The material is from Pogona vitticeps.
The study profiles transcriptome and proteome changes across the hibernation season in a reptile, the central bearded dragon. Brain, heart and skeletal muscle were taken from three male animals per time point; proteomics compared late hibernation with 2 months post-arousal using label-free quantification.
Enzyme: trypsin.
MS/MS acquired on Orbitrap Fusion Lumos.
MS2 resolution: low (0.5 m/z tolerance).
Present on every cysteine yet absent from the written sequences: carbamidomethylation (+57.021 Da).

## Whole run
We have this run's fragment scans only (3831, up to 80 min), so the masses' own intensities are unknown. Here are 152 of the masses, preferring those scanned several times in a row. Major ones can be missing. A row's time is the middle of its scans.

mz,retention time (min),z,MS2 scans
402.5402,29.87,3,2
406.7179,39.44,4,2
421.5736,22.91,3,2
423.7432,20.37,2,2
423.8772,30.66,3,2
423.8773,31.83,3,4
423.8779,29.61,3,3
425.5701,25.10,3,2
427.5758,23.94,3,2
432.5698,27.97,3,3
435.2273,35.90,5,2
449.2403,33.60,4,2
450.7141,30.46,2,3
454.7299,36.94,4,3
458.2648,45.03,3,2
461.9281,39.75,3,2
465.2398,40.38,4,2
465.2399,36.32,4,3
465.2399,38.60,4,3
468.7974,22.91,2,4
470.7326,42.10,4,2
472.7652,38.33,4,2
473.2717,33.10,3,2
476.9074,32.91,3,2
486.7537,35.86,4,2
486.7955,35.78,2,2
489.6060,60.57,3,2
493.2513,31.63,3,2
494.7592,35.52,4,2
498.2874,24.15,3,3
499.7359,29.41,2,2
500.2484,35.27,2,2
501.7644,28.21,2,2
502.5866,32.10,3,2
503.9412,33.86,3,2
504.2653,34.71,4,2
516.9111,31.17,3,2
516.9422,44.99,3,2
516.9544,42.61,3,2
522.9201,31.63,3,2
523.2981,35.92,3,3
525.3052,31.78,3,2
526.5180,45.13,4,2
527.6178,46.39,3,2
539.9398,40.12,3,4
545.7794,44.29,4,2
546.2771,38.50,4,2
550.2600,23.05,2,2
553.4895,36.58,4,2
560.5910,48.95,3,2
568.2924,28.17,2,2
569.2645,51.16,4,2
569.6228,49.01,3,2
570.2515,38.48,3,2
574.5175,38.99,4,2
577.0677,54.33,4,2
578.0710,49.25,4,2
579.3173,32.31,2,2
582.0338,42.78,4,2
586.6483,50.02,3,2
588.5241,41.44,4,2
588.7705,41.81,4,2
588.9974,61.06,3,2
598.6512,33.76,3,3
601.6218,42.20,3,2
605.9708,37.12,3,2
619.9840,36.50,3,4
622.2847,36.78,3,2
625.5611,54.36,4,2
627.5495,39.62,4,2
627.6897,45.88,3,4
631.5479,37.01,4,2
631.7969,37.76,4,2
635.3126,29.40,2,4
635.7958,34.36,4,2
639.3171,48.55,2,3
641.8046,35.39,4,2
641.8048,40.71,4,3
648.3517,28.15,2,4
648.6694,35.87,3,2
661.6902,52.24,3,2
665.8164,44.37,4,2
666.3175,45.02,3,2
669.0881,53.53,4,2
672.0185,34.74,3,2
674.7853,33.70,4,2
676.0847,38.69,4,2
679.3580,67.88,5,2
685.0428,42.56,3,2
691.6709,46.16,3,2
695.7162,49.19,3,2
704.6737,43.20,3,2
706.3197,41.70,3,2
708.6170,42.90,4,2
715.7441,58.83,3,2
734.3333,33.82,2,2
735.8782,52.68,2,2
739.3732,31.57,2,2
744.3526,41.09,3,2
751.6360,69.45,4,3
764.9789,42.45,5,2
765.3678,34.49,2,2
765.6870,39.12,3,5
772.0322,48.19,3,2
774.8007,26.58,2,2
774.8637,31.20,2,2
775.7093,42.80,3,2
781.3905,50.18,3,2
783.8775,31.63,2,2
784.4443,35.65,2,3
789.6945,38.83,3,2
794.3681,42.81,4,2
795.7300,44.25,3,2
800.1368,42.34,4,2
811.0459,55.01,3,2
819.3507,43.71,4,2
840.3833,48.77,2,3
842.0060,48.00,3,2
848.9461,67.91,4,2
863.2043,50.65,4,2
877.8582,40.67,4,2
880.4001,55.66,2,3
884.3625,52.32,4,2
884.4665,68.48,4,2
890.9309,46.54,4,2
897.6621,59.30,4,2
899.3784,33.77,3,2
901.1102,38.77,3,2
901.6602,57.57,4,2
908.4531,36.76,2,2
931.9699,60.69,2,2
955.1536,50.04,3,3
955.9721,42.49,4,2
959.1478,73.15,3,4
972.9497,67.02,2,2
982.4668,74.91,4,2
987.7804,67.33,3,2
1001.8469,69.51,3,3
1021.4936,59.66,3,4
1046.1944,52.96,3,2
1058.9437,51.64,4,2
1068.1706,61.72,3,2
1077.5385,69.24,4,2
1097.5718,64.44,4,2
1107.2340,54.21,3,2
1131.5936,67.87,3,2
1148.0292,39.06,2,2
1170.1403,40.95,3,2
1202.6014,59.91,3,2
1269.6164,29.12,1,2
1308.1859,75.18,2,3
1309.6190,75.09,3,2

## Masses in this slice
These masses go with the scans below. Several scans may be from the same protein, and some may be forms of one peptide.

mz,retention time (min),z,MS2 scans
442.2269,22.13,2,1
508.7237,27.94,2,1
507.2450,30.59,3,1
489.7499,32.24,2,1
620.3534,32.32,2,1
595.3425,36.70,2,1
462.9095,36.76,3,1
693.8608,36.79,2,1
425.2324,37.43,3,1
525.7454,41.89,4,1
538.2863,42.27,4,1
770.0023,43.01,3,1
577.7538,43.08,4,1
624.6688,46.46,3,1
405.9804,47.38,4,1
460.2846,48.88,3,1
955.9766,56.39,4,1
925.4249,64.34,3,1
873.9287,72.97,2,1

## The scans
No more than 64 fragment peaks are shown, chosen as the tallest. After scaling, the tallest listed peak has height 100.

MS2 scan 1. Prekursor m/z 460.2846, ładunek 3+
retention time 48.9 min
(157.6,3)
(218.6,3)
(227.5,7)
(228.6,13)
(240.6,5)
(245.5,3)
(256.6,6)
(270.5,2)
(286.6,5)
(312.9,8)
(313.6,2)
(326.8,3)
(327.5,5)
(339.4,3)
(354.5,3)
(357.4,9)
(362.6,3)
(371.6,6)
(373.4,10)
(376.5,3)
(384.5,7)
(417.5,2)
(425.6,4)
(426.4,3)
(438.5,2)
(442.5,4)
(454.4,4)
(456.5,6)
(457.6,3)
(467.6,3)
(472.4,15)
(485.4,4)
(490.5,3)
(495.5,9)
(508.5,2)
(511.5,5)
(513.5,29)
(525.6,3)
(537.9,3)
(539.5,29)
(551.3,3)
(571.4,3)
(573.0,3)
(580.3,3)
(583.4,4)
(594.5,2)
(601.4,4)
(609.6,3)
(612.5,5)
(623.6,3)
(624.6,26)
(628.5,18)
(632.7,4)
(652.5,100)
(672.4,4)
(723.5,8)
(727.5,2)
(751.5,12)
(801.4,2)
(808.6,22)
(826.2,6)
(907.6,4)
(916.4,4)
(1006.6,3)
Identified fragments: y3 +KEP 373.4 | y4 +V 472.4 | y5 +V 571.4 | y6 +G 628.5 | y7 +V 727.5 | y9++ +AL 456.5 | b5 539.5 | b6 +L 652.5 | b6++ 326.8 | b7 +V 751.5 | b7++ 376.5 | b8 +G 808.6 | b9 +V 907.6 | b10 +V 1006.6 | b12++ +KE 632.7
Peptide matches:
1. TLRPALVGVVKEP (confidence 99%)

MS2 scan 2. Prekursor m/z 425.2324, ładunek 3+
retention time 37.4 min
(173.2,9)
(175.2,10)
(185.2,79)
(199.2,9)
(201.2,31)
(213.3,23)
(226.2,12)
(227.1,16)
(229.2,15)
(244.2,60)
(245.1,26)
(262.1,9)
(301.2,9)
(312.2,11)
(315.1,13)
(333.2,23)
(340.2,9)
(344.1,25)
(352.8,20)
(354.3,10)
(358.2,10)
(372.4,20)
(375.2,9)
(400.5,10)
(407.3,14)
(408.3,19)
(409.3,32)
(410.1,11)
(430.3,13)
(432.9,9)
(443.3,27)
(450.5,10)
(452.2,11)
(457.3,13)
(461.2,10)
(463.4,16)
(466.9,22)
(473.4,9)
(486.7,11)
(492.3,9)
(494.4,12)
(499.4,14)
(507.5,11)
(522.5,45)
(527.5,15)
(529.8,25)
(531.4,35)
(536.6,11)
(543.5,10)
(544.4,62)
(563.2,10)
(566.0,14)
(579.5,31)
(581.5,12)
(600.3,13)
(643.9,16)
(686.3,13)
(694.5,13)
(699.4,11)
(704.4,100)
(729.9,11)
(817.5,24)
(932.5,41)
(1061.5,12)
Identified fragments: y2 +PK 244.2 | y3 +K 372.4 | y4 +A 443.3 | y5 +T 544.4 | y6 +C 704.4 | y6++ 352.8 | y7 +I 817.5 | y7++ 409.3 | y8 +D 932.5 | y8++ 466.9 | y9 +E 1061.5 | y9++ 531.4 | b2 +LV 213.3 | b4 +ED 457.3 | y2-H2O 226.2 | y2-NH3 227.1 | y3-H2O 354.3 | y9-H2O++ 522.5 | b7-H2O++ 407.3 | a2 185.2
Peptide matches:
1. LVEDICTAKPK (confidence 99%)

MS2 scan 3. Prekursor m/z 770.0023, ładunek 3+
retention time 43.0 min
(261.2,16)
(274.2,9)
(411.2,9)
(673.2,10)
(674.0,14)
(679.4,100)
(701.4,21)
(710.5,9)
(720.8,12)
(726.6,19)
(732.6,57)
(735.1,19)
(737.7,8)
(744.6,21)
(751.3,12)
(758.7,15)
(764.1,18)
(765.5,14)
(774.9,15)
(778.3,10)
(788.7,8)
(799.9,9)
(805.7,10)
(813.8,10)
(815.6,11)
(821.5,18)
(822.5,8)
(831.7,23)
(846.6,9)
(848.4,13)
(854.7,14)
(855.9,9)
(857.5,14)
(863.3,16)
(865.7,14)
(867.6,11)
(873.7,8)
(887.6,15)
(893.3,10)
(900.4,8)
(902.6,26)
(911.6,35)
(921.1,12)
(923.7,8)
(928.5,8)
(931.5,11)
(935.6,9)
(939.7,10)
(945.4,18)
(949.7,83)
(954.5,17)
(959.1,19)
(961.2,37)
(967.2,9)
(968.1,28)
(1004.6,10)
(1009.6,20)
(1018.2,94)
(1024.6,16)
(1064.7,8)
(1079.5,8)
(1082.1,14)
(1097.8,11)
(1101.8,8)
Identified fragments: y2 +NK 261.2 | y7 821.5 | y9 +EE 1079.5 | y13++ 813.8 | y14++ +V 863.3 | y15++ +D 921.1 | y16++ +G 949.7 | y17++ +H 1018.2 | y17+++ 679.4 | y18++ +C 1097.8 | y18+++ 732.6 | b2 +IC 274.2 | b3 +H 411.2 | b12++ 744.6 | b15++ +SCS 911.6 | b16++ +L 968.1 | b17++ +L 1024.6 | parent-H2O+++ 764.1 | y7 isotope 822.5
Peptide matches:
1. ICHGDVCRCAEESCSLLNK (confidence 99%)

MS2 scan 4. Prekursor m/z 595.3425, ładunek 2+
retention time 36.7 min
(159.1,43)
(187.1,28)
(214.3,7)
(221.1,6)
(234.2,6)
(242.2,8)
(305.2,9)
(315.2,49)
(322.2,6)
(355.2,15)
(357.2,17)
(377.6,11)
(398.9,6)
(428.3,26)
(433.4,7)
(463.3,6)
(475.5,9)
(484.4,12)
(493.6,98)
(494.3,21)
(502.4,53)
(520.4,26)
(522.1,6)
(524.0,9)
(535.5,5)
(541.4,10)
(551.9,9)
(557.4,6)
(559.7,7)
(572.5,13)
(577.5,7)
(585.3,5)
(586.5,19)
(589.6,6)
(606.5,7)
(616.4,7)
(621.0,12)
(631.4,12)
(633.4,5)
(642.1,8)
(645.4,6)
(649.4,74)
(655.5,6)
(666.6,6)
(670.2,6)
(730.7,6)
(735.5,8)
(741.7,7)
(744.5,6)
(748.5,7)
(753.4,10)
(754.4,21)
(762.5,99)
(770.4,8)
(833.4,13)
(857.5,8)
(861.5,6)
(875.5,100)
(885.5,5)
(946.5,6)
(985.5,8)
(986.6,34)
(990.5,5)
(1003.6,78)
Identified fragments: y2 +SK 234.2 | y3 +A 305.2 | y4 +K 433.4 | y5 +S 520.4 | y6 +E 649.4 | y7 +I 762.5 | y8 +L 875.5 | y9 +Q 1003.6 | y9++ 502.4 | y10++ +V 551.9 | b2 +SV 187.1 | b3 +Q 315.2 | b4 +L 428.3 | b5 +I 541.4 | b8 +ESK 885.5 | y6-H2O 631.4 | y7-H2O 744.5 | y9-H2O 985.5 | y9-NH3 986.6 | a2 159.1 | parent-H2O++ 586.5
Peptide matches:
1. SVQLIESKASK (confidence 99%)

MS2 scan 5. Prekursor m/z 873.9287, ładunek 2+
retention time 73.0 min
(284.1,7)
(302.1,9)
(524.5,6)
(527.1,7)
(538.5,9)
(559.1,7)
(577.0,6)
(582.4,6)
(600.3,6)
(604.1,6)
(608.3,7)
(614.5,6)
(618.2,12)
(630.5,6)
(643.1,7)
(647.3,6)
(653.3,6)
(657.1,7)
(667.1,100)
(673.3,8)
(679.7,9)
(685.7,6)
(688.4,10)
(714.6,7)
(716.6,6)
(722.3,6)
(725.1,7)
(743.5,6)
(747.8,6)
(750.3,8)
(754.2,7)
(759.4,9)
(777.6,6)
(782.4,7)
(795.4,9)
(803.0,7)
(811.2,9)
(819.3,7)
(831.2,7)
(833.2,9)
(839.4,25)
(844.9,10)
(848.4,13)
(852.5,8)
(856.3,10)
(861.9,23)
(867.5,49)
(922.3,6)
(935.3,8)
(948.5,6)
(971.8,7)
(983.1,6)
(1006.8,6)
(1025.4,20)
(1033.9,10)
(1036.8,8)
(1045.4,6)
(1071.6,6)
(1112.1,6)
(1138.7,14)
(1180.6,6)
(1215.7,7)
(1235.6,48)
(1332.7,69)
Identified fragments: y4 538.5 | y5 +D 653.3 | y6 +W 839.4 | y7 +W 1025.4 | y8 +L 1138.7 | y9 +P 1235.6 | y9++ 618.2 | y10 +P 1332.7 | y10++ 667.1 | b3 +EGD 302.1 | b7 722.3 | b3-H2O 284.1
Peptide matches:
1. EGDLPPLWWDYVTR (confidence 99%)

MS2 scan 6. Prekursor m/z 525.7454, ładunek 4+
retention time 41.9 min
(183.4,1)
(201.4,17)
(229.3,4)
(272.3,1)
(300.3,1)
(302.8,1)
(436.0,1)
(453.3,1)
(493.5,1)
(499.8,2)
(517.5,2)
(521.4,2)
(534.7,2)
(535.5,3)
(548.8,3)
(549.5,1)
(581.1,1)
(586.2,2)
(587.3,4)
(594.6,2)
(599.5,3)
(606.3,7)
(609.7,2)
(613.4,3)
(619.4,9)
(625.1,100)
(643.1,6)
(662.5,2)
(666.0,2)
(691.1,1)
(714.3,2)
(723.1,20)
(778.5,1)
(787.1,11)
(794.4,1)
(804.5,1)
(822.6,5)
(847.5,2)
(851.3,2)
Identified fragments: y8++ 534.7 | y9++ +E 599.5 | y11++ +CS 723.1 | y12++ +K 787.1 | y13++ +A 822.6 | y13+++ 548.8 | y4-NH3 587.3
Peptide matches:
1. DLGGNAKCSEYTAEICRR (confidence 99%)

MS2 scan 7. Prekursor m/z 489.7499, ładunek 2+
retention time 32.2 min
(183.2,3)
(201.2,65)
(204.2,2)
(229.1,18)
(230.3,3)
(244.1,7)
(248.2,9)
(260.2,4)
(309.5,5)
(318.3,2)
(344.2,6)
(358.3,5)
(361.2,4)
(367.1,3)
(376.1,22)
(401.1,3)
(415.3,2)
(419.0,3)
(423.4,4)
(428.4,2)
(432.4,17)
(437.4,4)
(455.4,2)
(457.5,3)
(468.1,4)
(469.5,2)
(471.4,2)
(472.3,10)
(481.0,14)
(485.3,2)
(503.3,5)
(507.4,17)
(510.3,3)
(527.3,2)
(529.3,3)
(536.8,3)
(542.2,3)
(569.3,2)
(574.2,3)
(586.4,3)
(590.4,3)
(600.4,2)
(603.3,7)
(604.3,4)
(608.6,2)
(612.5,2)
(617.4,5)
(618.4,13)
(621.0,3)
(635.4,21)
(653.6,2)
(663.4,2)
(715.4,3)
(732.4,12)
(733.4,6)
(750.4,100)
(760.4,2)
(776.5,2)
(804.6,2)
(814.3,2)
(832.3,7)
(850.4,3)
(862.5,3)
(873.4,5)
Identified fragments: y2 +TK 248.2 | y4 +MK 507.4 | y5 +Q 635.4 | y6 +D 750.4 | y6++ 376.1 | y7++ +L 432.4 | b2 +DL 229.1 | b3 +D 344.2 | b4 +Q 472.3 | b5 +M 603.3 | b7 +KT 832.3 | y3-H2O 358.3 | y5-H2O 617.4 | y5-NH3 618.4 | y6-H2O 732.4 | b7-H2O 814.3 | a2 201.2 | parent-H2O++ 481.0
Peptide matches:
1. DLDQMKTK (confidence 99%)

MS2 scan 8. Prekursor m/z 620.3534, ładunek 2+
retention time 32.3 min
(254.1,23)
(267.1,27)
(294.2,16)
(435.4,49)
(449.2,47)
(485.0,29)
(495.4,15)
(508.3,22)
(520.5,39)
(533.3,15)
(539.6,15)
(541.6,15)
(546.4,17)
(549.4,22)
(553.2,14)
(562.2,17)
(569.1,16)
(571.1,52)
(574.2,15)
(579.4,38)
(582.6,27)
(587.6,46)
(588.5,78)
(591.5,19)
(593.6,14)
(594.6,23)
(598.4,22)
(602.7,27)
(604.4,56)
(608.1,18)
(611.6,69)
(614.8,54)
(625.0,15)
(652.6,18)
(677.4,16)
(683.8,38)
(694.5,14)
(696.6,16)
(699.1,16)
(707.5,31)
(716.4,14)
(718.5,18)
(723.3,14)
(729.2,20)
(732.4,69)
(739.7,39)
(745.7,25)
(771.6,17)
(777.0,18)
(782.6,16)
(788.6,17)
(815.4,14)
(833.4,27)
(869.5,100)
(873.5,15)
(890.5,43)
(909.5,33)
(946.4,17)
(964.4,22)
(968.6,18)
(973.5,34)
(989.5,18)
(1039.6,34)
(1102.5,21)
Identified fragments: y4 533.3 | y5 +A 604.4 | y6 +K 732.4 | y7 +H 869.5 | y7++ 435.4 | y8 +V 968.6 | y8++ 485.0 | y9 +A 1039.6 | y9++ 520.5 | y10++ +T 571.1 | b5 508.3 | b7 +KA 707.5 | b3-H2O 254.1 | parent-H2O++ 611.6
Peptide matches:
1. VTAVHKANIMR (confidence 99%)

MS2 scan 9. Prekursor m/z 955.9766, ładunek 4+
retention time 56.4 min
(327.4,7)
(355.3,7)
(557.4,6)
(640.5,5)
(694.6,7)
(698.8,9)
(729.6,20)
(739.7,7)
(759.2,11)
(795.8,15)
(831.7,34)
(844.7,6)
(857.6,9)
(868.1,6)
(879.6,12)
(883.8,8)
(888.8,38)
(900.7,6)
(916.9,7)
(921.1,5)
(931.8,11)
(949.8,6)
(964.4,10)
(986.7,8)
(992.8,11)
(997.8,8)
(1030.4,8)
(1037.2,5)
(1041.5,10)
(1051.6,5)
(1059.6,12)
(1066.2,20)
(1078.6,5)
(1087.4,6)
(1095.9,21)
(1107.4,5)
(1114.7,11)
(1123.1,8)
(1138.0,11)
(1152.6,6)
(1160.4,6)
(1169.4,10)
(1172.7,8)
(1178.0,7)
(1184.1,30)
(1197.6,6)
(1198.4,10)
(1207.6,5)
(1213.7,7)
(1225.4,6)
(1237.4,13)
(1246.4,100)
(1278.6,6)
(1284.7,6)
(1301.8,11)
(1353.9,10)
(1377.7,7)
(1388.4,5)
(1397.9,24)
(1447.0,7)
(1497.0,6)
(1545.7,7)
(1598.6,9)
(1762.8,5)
Identified fragments: y7 729.6 | y8 +K 857.6 | y9 +E 986.7 | y10 +Q 1114.7 | y11 +V 1213.7 | y12 +A 1284.7 | y16++ 900.7 | y20++ 1095.9 | y21++ +F 1169.4 | y22++ +G 1197.6 | y23++ +P 1246.4 | y25++ +SQ 1353.9 | y27++ +VS 1447.0 | y29+++ +DT 1037.2 | y30++ +S 1598.6 | y30+++ 1066.2 | y34+++ 1184.1 | y23-H2O++ 1237.4 | y26-H2O++ 1388.4
Peptide matches:
1. ASLPSGISDTVSSQPGFGFGEKEEEAVQEKPLEATAK (confidence 99%)

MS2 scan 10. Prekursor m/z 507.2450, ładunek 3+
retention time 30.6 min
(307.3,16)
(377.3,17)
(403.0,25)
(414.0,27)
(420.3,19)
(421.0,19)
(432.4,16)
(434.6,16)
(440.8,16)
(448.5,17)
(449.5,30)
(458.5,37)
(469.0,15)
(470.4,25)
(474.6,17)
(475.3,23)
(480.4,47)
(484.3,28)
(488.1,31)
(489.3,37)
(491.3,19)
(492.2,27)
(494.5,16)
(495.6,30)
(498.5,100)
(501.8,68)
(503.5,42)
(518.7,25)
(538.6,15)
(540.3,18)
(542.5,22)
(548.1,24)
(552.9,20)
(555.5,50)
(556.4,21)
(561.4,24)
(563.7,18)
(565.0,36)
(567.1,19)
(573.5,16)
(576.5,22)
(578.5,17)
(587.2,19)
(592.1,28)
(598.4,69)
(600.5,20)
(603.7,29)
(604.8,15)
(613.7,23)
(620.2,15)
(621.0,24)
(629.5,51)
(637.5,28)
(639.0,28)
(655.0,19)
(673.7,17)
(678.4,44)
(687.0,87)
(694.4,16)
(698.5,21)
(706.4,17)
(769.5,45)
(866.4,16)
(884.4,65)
Identified fragments: y4 492.2 | y5 +K 620.2 | y7++ +NE 432.4 | y9++ +HK 565.0 | y10++ +E 629.5 | y11++ +D 687.0 | y3 or b6-H2O++ 377.3 | y11+++ or b11+++ 458.5
Peptide matches:
1. FDEHKNEKDMVK (confidence 99%)

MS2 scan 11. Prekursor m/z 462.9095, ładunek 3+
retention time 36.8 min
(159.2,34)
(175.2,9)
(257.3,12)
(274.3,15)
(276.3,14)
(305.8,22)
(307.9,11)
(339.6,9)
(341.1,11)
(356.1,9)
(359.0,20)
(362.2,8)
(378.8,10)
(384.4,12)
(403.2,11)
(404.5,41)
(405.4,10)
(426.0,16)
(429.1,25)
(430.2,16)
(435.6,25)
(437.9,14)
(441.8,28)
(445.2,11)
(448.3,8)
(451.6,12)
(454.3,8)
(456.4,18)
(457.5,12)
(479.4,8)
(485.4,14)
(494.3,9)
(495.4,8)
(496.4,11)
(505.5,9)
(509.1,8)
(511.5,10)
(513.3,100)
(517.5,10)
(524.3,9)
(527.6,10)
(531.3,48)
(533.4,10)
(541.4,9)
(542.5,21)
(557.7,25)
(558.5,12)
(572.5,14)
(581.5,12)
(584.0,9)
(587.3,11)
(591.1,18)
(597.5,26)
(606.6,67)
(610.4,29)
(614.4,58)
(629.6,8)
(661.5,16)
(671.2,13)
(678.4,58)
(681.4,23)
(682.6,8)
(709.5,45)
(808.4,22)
Identified fragments: y1 +R 175.2 | y2 +V 274.3 | y3 +E 403.2 | y4 +Q 531.3 | y5 +M(+15.99) 678.4 | y5++ 339.6 | y7++ +PV 437.9 | b3 +NRL 384.4 | b4 +E 513.3 | b5 +P 610.4 | b5++ 305.8 | b6 +V 709.5 | b10++ 606.6
Peptide matches:
1. NRLEPVM(+15.99)QEVR (confidence 99%)

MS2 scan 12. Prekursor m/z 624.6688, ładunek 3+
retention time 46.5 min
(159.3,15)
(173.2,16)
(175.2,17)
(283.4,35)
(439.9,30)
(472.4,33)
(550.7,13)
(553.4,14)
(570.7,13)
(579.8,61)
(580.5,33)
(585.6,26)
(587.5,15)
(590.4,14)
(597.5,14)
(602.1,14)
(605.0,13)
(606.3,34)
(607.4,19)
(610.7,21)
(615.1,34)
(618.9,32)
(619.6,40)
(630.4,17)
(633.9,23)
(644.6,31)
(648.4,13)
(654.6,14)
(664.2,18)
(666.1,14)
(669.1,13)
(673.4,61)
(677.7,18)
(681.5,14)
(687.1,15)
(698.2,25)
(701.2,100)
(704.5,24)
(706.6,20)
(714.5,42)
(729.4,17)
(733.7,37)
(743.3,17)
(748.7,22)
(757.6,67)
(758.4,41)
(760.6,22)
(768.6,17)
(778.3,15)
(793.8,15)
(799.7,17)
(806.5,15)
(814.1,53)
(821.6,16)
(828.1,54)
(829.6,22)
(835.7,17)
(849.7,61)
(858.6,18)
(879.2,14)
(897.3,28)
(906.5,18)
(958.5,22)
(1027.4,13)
Identified fragments: y1 +R 175.2 | y5 585.6 | y6 +E 714.5 | y7 +D 829.6 | y8 +E 958.5 | b6 630.4 | b10++ 579.8 | b11++ +E 644.6 | b13++ +LI 757.6 | b14++ +L 814.1 | b15++ +A 849.7 | b13-H2O++ 748.7 | a2 173.2 | y4 or b4 472.4 | y12++ or b12++ 701.2 | parent-H2O+++ 618.9
Peptide matches:
1. SIRDASQREDELILAR (confidence 99%)

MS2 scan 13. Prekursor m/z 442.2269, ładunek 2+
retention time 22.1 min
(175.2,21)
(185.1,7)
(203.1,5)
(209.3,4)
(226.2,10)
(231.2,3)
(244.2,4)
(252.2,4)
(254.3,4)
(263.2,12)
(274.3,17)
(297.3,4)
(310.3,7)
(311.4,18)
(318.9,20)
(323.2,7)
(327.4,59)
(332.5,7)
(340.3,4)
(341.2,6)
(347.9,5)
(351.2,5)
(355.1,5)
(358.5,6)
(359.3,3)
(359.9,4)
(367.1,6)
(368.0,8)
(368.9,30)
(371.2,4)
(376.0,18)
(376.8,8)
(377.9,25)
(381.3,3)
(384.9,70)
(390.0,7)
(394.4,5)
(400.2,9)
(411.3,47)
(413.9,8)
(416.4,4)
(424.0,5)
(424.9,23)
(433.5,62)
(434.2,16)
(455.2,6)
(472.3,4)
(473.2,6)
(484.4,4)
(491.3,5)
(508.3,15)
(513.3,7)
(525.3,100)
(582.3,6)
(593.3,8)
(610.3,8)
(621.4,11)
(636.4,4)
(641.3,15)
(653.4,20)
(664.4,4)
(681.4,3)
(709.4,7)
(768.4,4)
Identified fragments: none made
Peptide matches: not identified

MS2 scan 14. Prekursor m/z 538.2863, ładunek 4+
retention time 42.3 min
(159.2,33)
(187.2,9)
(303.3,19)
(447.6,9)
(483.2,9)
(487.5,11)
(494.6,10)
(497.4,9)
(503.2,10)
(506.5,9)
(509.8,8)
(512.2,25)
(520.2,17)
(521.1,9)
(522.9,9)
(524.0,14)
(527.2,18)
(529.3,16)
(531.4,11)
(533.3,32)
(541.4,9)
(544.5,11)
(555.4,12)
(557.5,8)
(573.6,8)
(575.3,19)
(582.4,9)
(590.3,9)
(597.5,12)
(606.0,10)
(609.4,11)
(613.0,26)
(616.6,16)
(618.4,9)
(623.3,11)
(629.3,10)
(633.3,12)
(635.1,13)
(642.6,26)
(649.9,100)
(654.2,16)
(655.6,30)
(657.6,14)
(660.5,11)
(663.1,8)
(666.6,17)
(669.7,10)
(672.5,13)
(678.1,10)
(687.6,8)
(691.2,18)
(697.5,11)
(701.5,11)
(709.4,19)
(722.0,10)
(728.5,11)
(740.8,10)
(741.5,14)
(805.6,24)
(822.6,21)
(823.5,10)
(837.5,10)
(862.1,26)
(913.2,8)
Identified fragments: y2 +QR 303.3 | y5 +YQD 709.4 | y6 +Q 837.5 | y11++ 633.3 | y12++ +K 697.5 | y13++ +S 740.8 | y14++ +E 805.6 | y15++ +I 862.1 | b2 +SV 187.2 | b5 +QLI 541.4 | b13++ 657.6 | a2 159.2 | b12-H2O++ or y16+++ 613.0
Peptide matches:
1. SVQLIESKASKAAQYQDQR (confidence 99%)

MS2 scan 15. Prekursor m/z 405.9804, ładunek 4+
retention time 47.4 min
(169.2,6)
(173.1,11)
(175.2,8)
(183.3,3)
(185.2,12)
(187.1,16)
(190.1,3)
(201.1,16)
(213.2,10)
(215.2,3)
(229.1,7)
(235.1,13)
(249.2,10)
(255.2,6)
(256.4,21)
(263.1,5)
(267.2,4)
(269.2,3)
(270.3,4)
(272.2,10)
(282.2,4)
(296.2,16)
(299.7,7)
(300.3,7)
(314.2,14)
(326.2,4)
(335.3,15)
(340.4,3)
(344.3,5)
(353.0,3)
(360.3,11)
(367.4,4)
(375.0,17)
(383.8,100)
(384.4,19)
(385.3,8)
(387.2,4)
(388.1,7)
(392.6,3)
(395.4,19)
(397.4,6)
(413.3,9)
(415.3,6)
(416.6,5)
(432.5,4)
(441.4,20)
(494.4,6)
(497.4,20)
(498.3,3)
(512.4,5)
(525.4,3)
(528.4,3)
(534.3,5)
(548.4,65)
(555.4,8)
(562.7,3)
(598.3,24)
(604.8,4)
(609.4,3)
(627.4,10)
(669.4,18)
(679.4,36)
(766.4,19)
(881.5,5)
Identified fragments: y1 +R 175.2 | y3 +GK 360.3 | y4 +H 497.4 | y4++ 249.2 | y5 +T 598.3 | y5++ 299.7 | y6 +A 669.4 | y6++ 335.3 | y7 +P 766.4 | y7++ 383.8 | y7+++ 256.4 | y8 +D 881.5 | y8++ 441.4 | y10++ +DL 555.4 | y11++ +V 604.8 | b2 +LV 213.2 | b3 +T 314.2 | b4 +V 413.3 | b6 +VD 627.4 | b3-H2O 296.2 | b4-H2O 395.4 | b5-H2O 494.4 | b6-H2O 609.4 | a2 185.2 | y4 isotope 498.3
Peptide matches:
1. LVTVVDLDPATHGKR (confidence 99%)

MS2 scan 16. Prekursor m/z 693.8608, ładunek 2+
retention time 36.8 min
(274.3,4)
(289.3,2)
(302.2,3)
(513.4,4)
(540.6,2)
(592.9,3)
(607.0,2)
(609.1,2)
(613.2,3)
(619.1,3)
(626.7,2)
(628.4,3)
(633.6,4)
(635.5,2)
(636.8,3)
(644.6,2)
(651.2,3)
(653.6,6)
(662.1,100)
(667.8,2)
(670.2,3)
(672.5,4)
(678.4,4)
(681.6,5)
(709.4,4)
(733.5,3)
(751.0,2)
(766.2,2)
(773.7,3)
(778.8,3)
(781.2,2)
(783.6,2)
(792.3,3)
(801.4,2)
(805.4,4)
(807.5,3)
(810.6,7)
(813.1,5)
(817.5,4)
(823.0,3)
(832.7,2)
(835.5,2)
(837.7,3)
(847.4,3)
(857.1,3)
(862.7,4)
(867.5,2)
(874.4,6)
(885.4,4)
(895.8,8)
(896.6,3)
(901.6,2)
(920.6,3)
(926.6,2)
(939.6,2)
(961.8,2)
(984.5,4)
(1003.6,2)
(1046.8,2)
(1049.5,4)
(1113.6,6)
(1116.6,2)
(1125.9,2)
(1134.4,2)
The same neutral mass as scan 11, at another charge and at about the same time. Recurring here: scan 11's b6, y2 and y5.
Identified fragments: y2 +VR 274.3 | y5 +M(+15.99)QE 678.4 | y7 +PV 874.4 | y8 +E 1003.6 | y9 +L 1116.6 | b6 709.4 | b8 +M(+15.99)Q 984.5 | b9 +E 1113.6
Peptide matches:
1. NRLEPVM(+15.99)QEVR (confidence 90%)

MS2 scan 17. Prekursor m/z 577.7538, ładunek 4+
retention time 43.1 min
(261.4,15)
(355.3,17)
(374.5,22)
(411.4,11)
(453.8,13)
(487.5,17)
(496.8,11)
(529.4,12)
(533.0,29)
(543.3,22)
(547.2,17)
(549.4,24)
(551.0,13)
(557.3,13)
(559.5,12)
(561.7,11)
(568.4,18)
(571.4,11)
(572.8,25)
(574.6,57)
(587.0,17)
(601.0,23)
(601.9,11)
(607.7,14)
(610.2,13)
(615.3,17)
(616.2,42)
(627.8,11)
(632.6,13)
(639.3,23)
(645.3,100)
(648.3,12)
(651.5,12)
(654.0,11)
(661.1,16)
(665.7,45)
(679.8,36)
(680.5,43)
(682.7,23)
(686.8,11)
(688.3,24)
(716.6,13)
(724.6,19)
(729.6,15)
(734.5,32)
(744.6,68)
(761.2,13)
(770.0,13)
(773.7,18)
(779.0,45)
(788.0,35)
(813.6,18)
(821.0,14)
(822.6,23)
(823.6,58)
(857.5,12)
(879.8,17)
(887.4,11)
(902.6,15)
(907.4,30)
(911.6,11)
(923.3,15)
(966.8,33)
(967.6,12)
Same neutral mass as scan 3, at another charge and at about the same time. Recurring here: scan 3's b3, b12++, b15++ and y2.
Identified fragments: y2 +NK 261.4 | y3 +L 374.5 | y4 +L 487.5 | y5 +S 574.6 | y6 +C 734.5 | b3 +ICH 411.4 | b6 +GDV 682.7 | b11++ 679.8 | b12++ +E 744.6 | b13++ +S 788.0 | b15++ +CS 911.6 | y6-H2O 716.6 | b13-H2O++ 779.0
Peptide matches:
1. ICHGDVCRCAEESCSLLNK (confidence 99%)

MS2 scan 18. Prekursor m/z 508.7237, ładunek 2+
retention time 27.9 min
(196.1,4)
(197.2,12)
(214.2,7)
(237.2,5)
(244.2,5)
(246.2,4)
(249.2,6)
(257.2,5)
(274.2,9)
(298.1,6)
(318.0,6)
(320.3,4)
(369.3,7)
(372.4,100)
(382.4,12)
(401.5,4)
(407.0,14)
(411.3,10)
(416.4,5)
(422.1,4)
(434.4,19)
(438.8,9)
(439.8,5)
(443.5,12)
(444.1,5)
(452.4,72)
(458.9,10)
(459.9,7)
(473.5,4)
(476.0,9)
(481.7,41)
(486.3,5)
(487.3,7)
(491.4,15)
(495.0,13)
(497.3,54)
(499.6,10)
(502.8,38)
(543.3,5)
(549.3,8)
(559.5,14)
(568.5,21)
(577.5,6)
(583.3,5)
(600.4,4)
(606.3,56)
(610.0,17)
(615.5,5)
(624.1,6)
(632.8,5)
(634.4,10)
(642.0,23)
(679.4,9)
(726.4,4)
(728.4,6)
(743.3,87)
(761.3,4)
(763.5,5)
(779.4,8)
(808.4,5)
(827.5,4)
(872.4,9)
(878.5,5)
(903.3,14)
Compared with scan 3, this peptide measures about 1291.55 Da lighter. Shared peaks include scan 3's b2 and b3. Moved by the same mass, divided by the ion's charge: scan 3's y17++ to 372.4 (y6++ here), y18++ to 452.4 (y7++ here).
Identified fragments: y3 +VCR 434.4 | y4 +D 549.3 | y5 +G 606.3 | y6 +H 743.3 | y6++ 372.4 | y7 +C 903.3 | y7++ 452.4 | b2 +IC 274.2 | b3 +H 411.3 | b5 +GD 583.3 | y6-NH3 726.4 | a2 246.2 | parent-H2O++ 499.6
Peptide matches:
1. ICHGDVCR (confidence 99%)

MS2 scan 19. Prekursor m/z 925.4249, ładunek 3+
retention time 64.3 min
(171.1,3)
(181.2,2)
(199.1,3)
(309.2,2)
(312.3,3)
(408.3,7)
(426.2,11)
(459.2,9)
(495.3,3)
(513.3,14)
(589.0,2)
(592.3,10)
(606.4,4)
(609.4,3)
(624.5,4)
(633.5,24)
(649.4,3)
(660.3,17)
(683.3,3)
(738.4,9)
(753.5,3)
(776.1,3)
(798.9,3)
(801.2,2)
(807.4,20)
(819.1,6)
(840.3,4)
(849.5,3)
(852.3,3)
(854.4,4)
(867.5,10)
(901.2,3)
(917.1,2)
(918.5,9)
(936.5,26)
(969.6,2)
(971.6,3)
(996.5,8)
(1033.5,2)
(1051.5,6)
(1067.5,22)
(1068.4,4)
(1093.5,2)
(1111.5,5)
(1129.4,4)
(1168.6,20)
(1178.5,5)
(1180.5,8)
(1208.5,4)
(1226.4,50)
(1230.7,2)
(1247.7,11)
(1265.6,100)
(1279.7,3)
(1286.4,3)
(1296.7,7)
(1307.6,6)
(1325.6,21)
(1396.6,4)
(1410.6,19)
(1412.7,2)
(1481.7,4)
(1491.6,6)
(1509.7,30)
Identified fragments: y4 426.2 | y5 +S 513.3 | y6 +F 660.3 | y7 +F 807.4 | y8 +E 936.5 | y9 +M 1067.5 | y10 +T 1168.6 | y11 +P 1265.6 | y11++ 633.5 | b6 592.3 | b10 1051.5 | b11 +E 1180.5 | b13 +DD 1410.6 | b14 +V 1509.7 | b16++ +PT 854.4 | y4-H2O 408.3 | y5-H2O 495.3 | b10-H2O 1033.5 | y9 isotope 1068.4
Peptide matches:
1. ALPPNVSNEEEDDVPTMEFFSPGPR (confidence 99%)

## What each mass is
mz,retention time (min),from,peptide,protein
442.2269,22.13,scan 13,unknown,-
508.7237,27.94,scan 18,ICHGDVCR,Complement C3 (A0ABM5FQH8)
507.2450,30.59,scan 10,FDEHKNEKDMVK,NDUFB9
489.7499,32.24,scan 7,DLDQMKTK,APOA1
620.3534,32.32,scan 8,VTAVHKANIMR,IDH3A
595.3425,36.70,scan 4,SVQLIESKASK,Complement C3 (A0ABM5FQH8)
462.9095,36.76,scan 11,NRLEPVM(+15.99)QEVR,APOA1
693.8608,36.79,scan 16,NRLEPVM(+15.99)QEVR,APOA1
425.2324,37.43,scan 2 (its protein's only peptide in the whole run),LVEDICTAKPK,SERPINC1 (rests on one peptide)
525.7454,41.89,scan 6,DLGGNAKCSEYTAEICRR,IDH3A
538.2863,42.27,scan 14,SVQLIESKASKAAQYQDQR,Complement C3 (A0ABM5FQH8)
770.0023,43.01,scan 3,ICHGDVCRCAEESCSLLNK,Complement C3 (A0ABM5FQH8)
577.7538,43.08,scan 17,ICHGDVCRCAEESCSLLNK,Complement C3 (A0ABM5FQH8)
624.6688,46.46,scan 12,SIRDASQREDELILAR,Complement C3 (A0ABM5FQH8)
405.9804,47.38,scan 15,LVTVVDLDPATHGKR,Complement C3 (A0ABM5FQH8)
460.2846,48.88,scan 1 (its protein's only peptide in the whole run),TLRPALVGVVKEP,GRPEL1 (rests on one peptide)
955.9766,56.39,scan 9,ASLPSGISDTVSSQPGFGFGEKEEEAVQEKPLEATAK,RTN4
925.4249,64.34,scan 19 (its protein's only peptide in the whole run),ALPPNVSNEEEDDVPTMEFFSPGPR,F13A1 (rests on one peptide)
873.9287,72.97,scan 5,EGDLPPLWWDYVTR,NDUFB9

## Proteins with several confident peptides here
- Scans 3, 4, 12, 14, 15, 17 and 18: 6 peptides of Complement C3 (C3, A0ABM5FQH8). These scans cover residues 663-681, 725-740, 932-946 and 1495-1513 of its 1654 residues.
- Scans 5 and 10: 2 peptides of NADH dehydrogenase [ubiquinone] 1 beta subcomplex subunit 9 (NDUFB9, A0A6J0TX65). These scans cover residues 43-54 and 155-168 of its 174 residues.
- Scans 6 and 8: 2 peptides of Isocitrate dehydrogenase [NAD] subunit, mitochondrial (IDH3A, A0A6J0T351). These scans cover residues 194-204 and 343-360 of its 365 residues.
- Scans 7, 11 and 16: 2 peptides of Apolipoprotein A-I (APOA1, A0A6J0TLI1). These scans cover residues 113-120 and 141-151 of its 278 residues.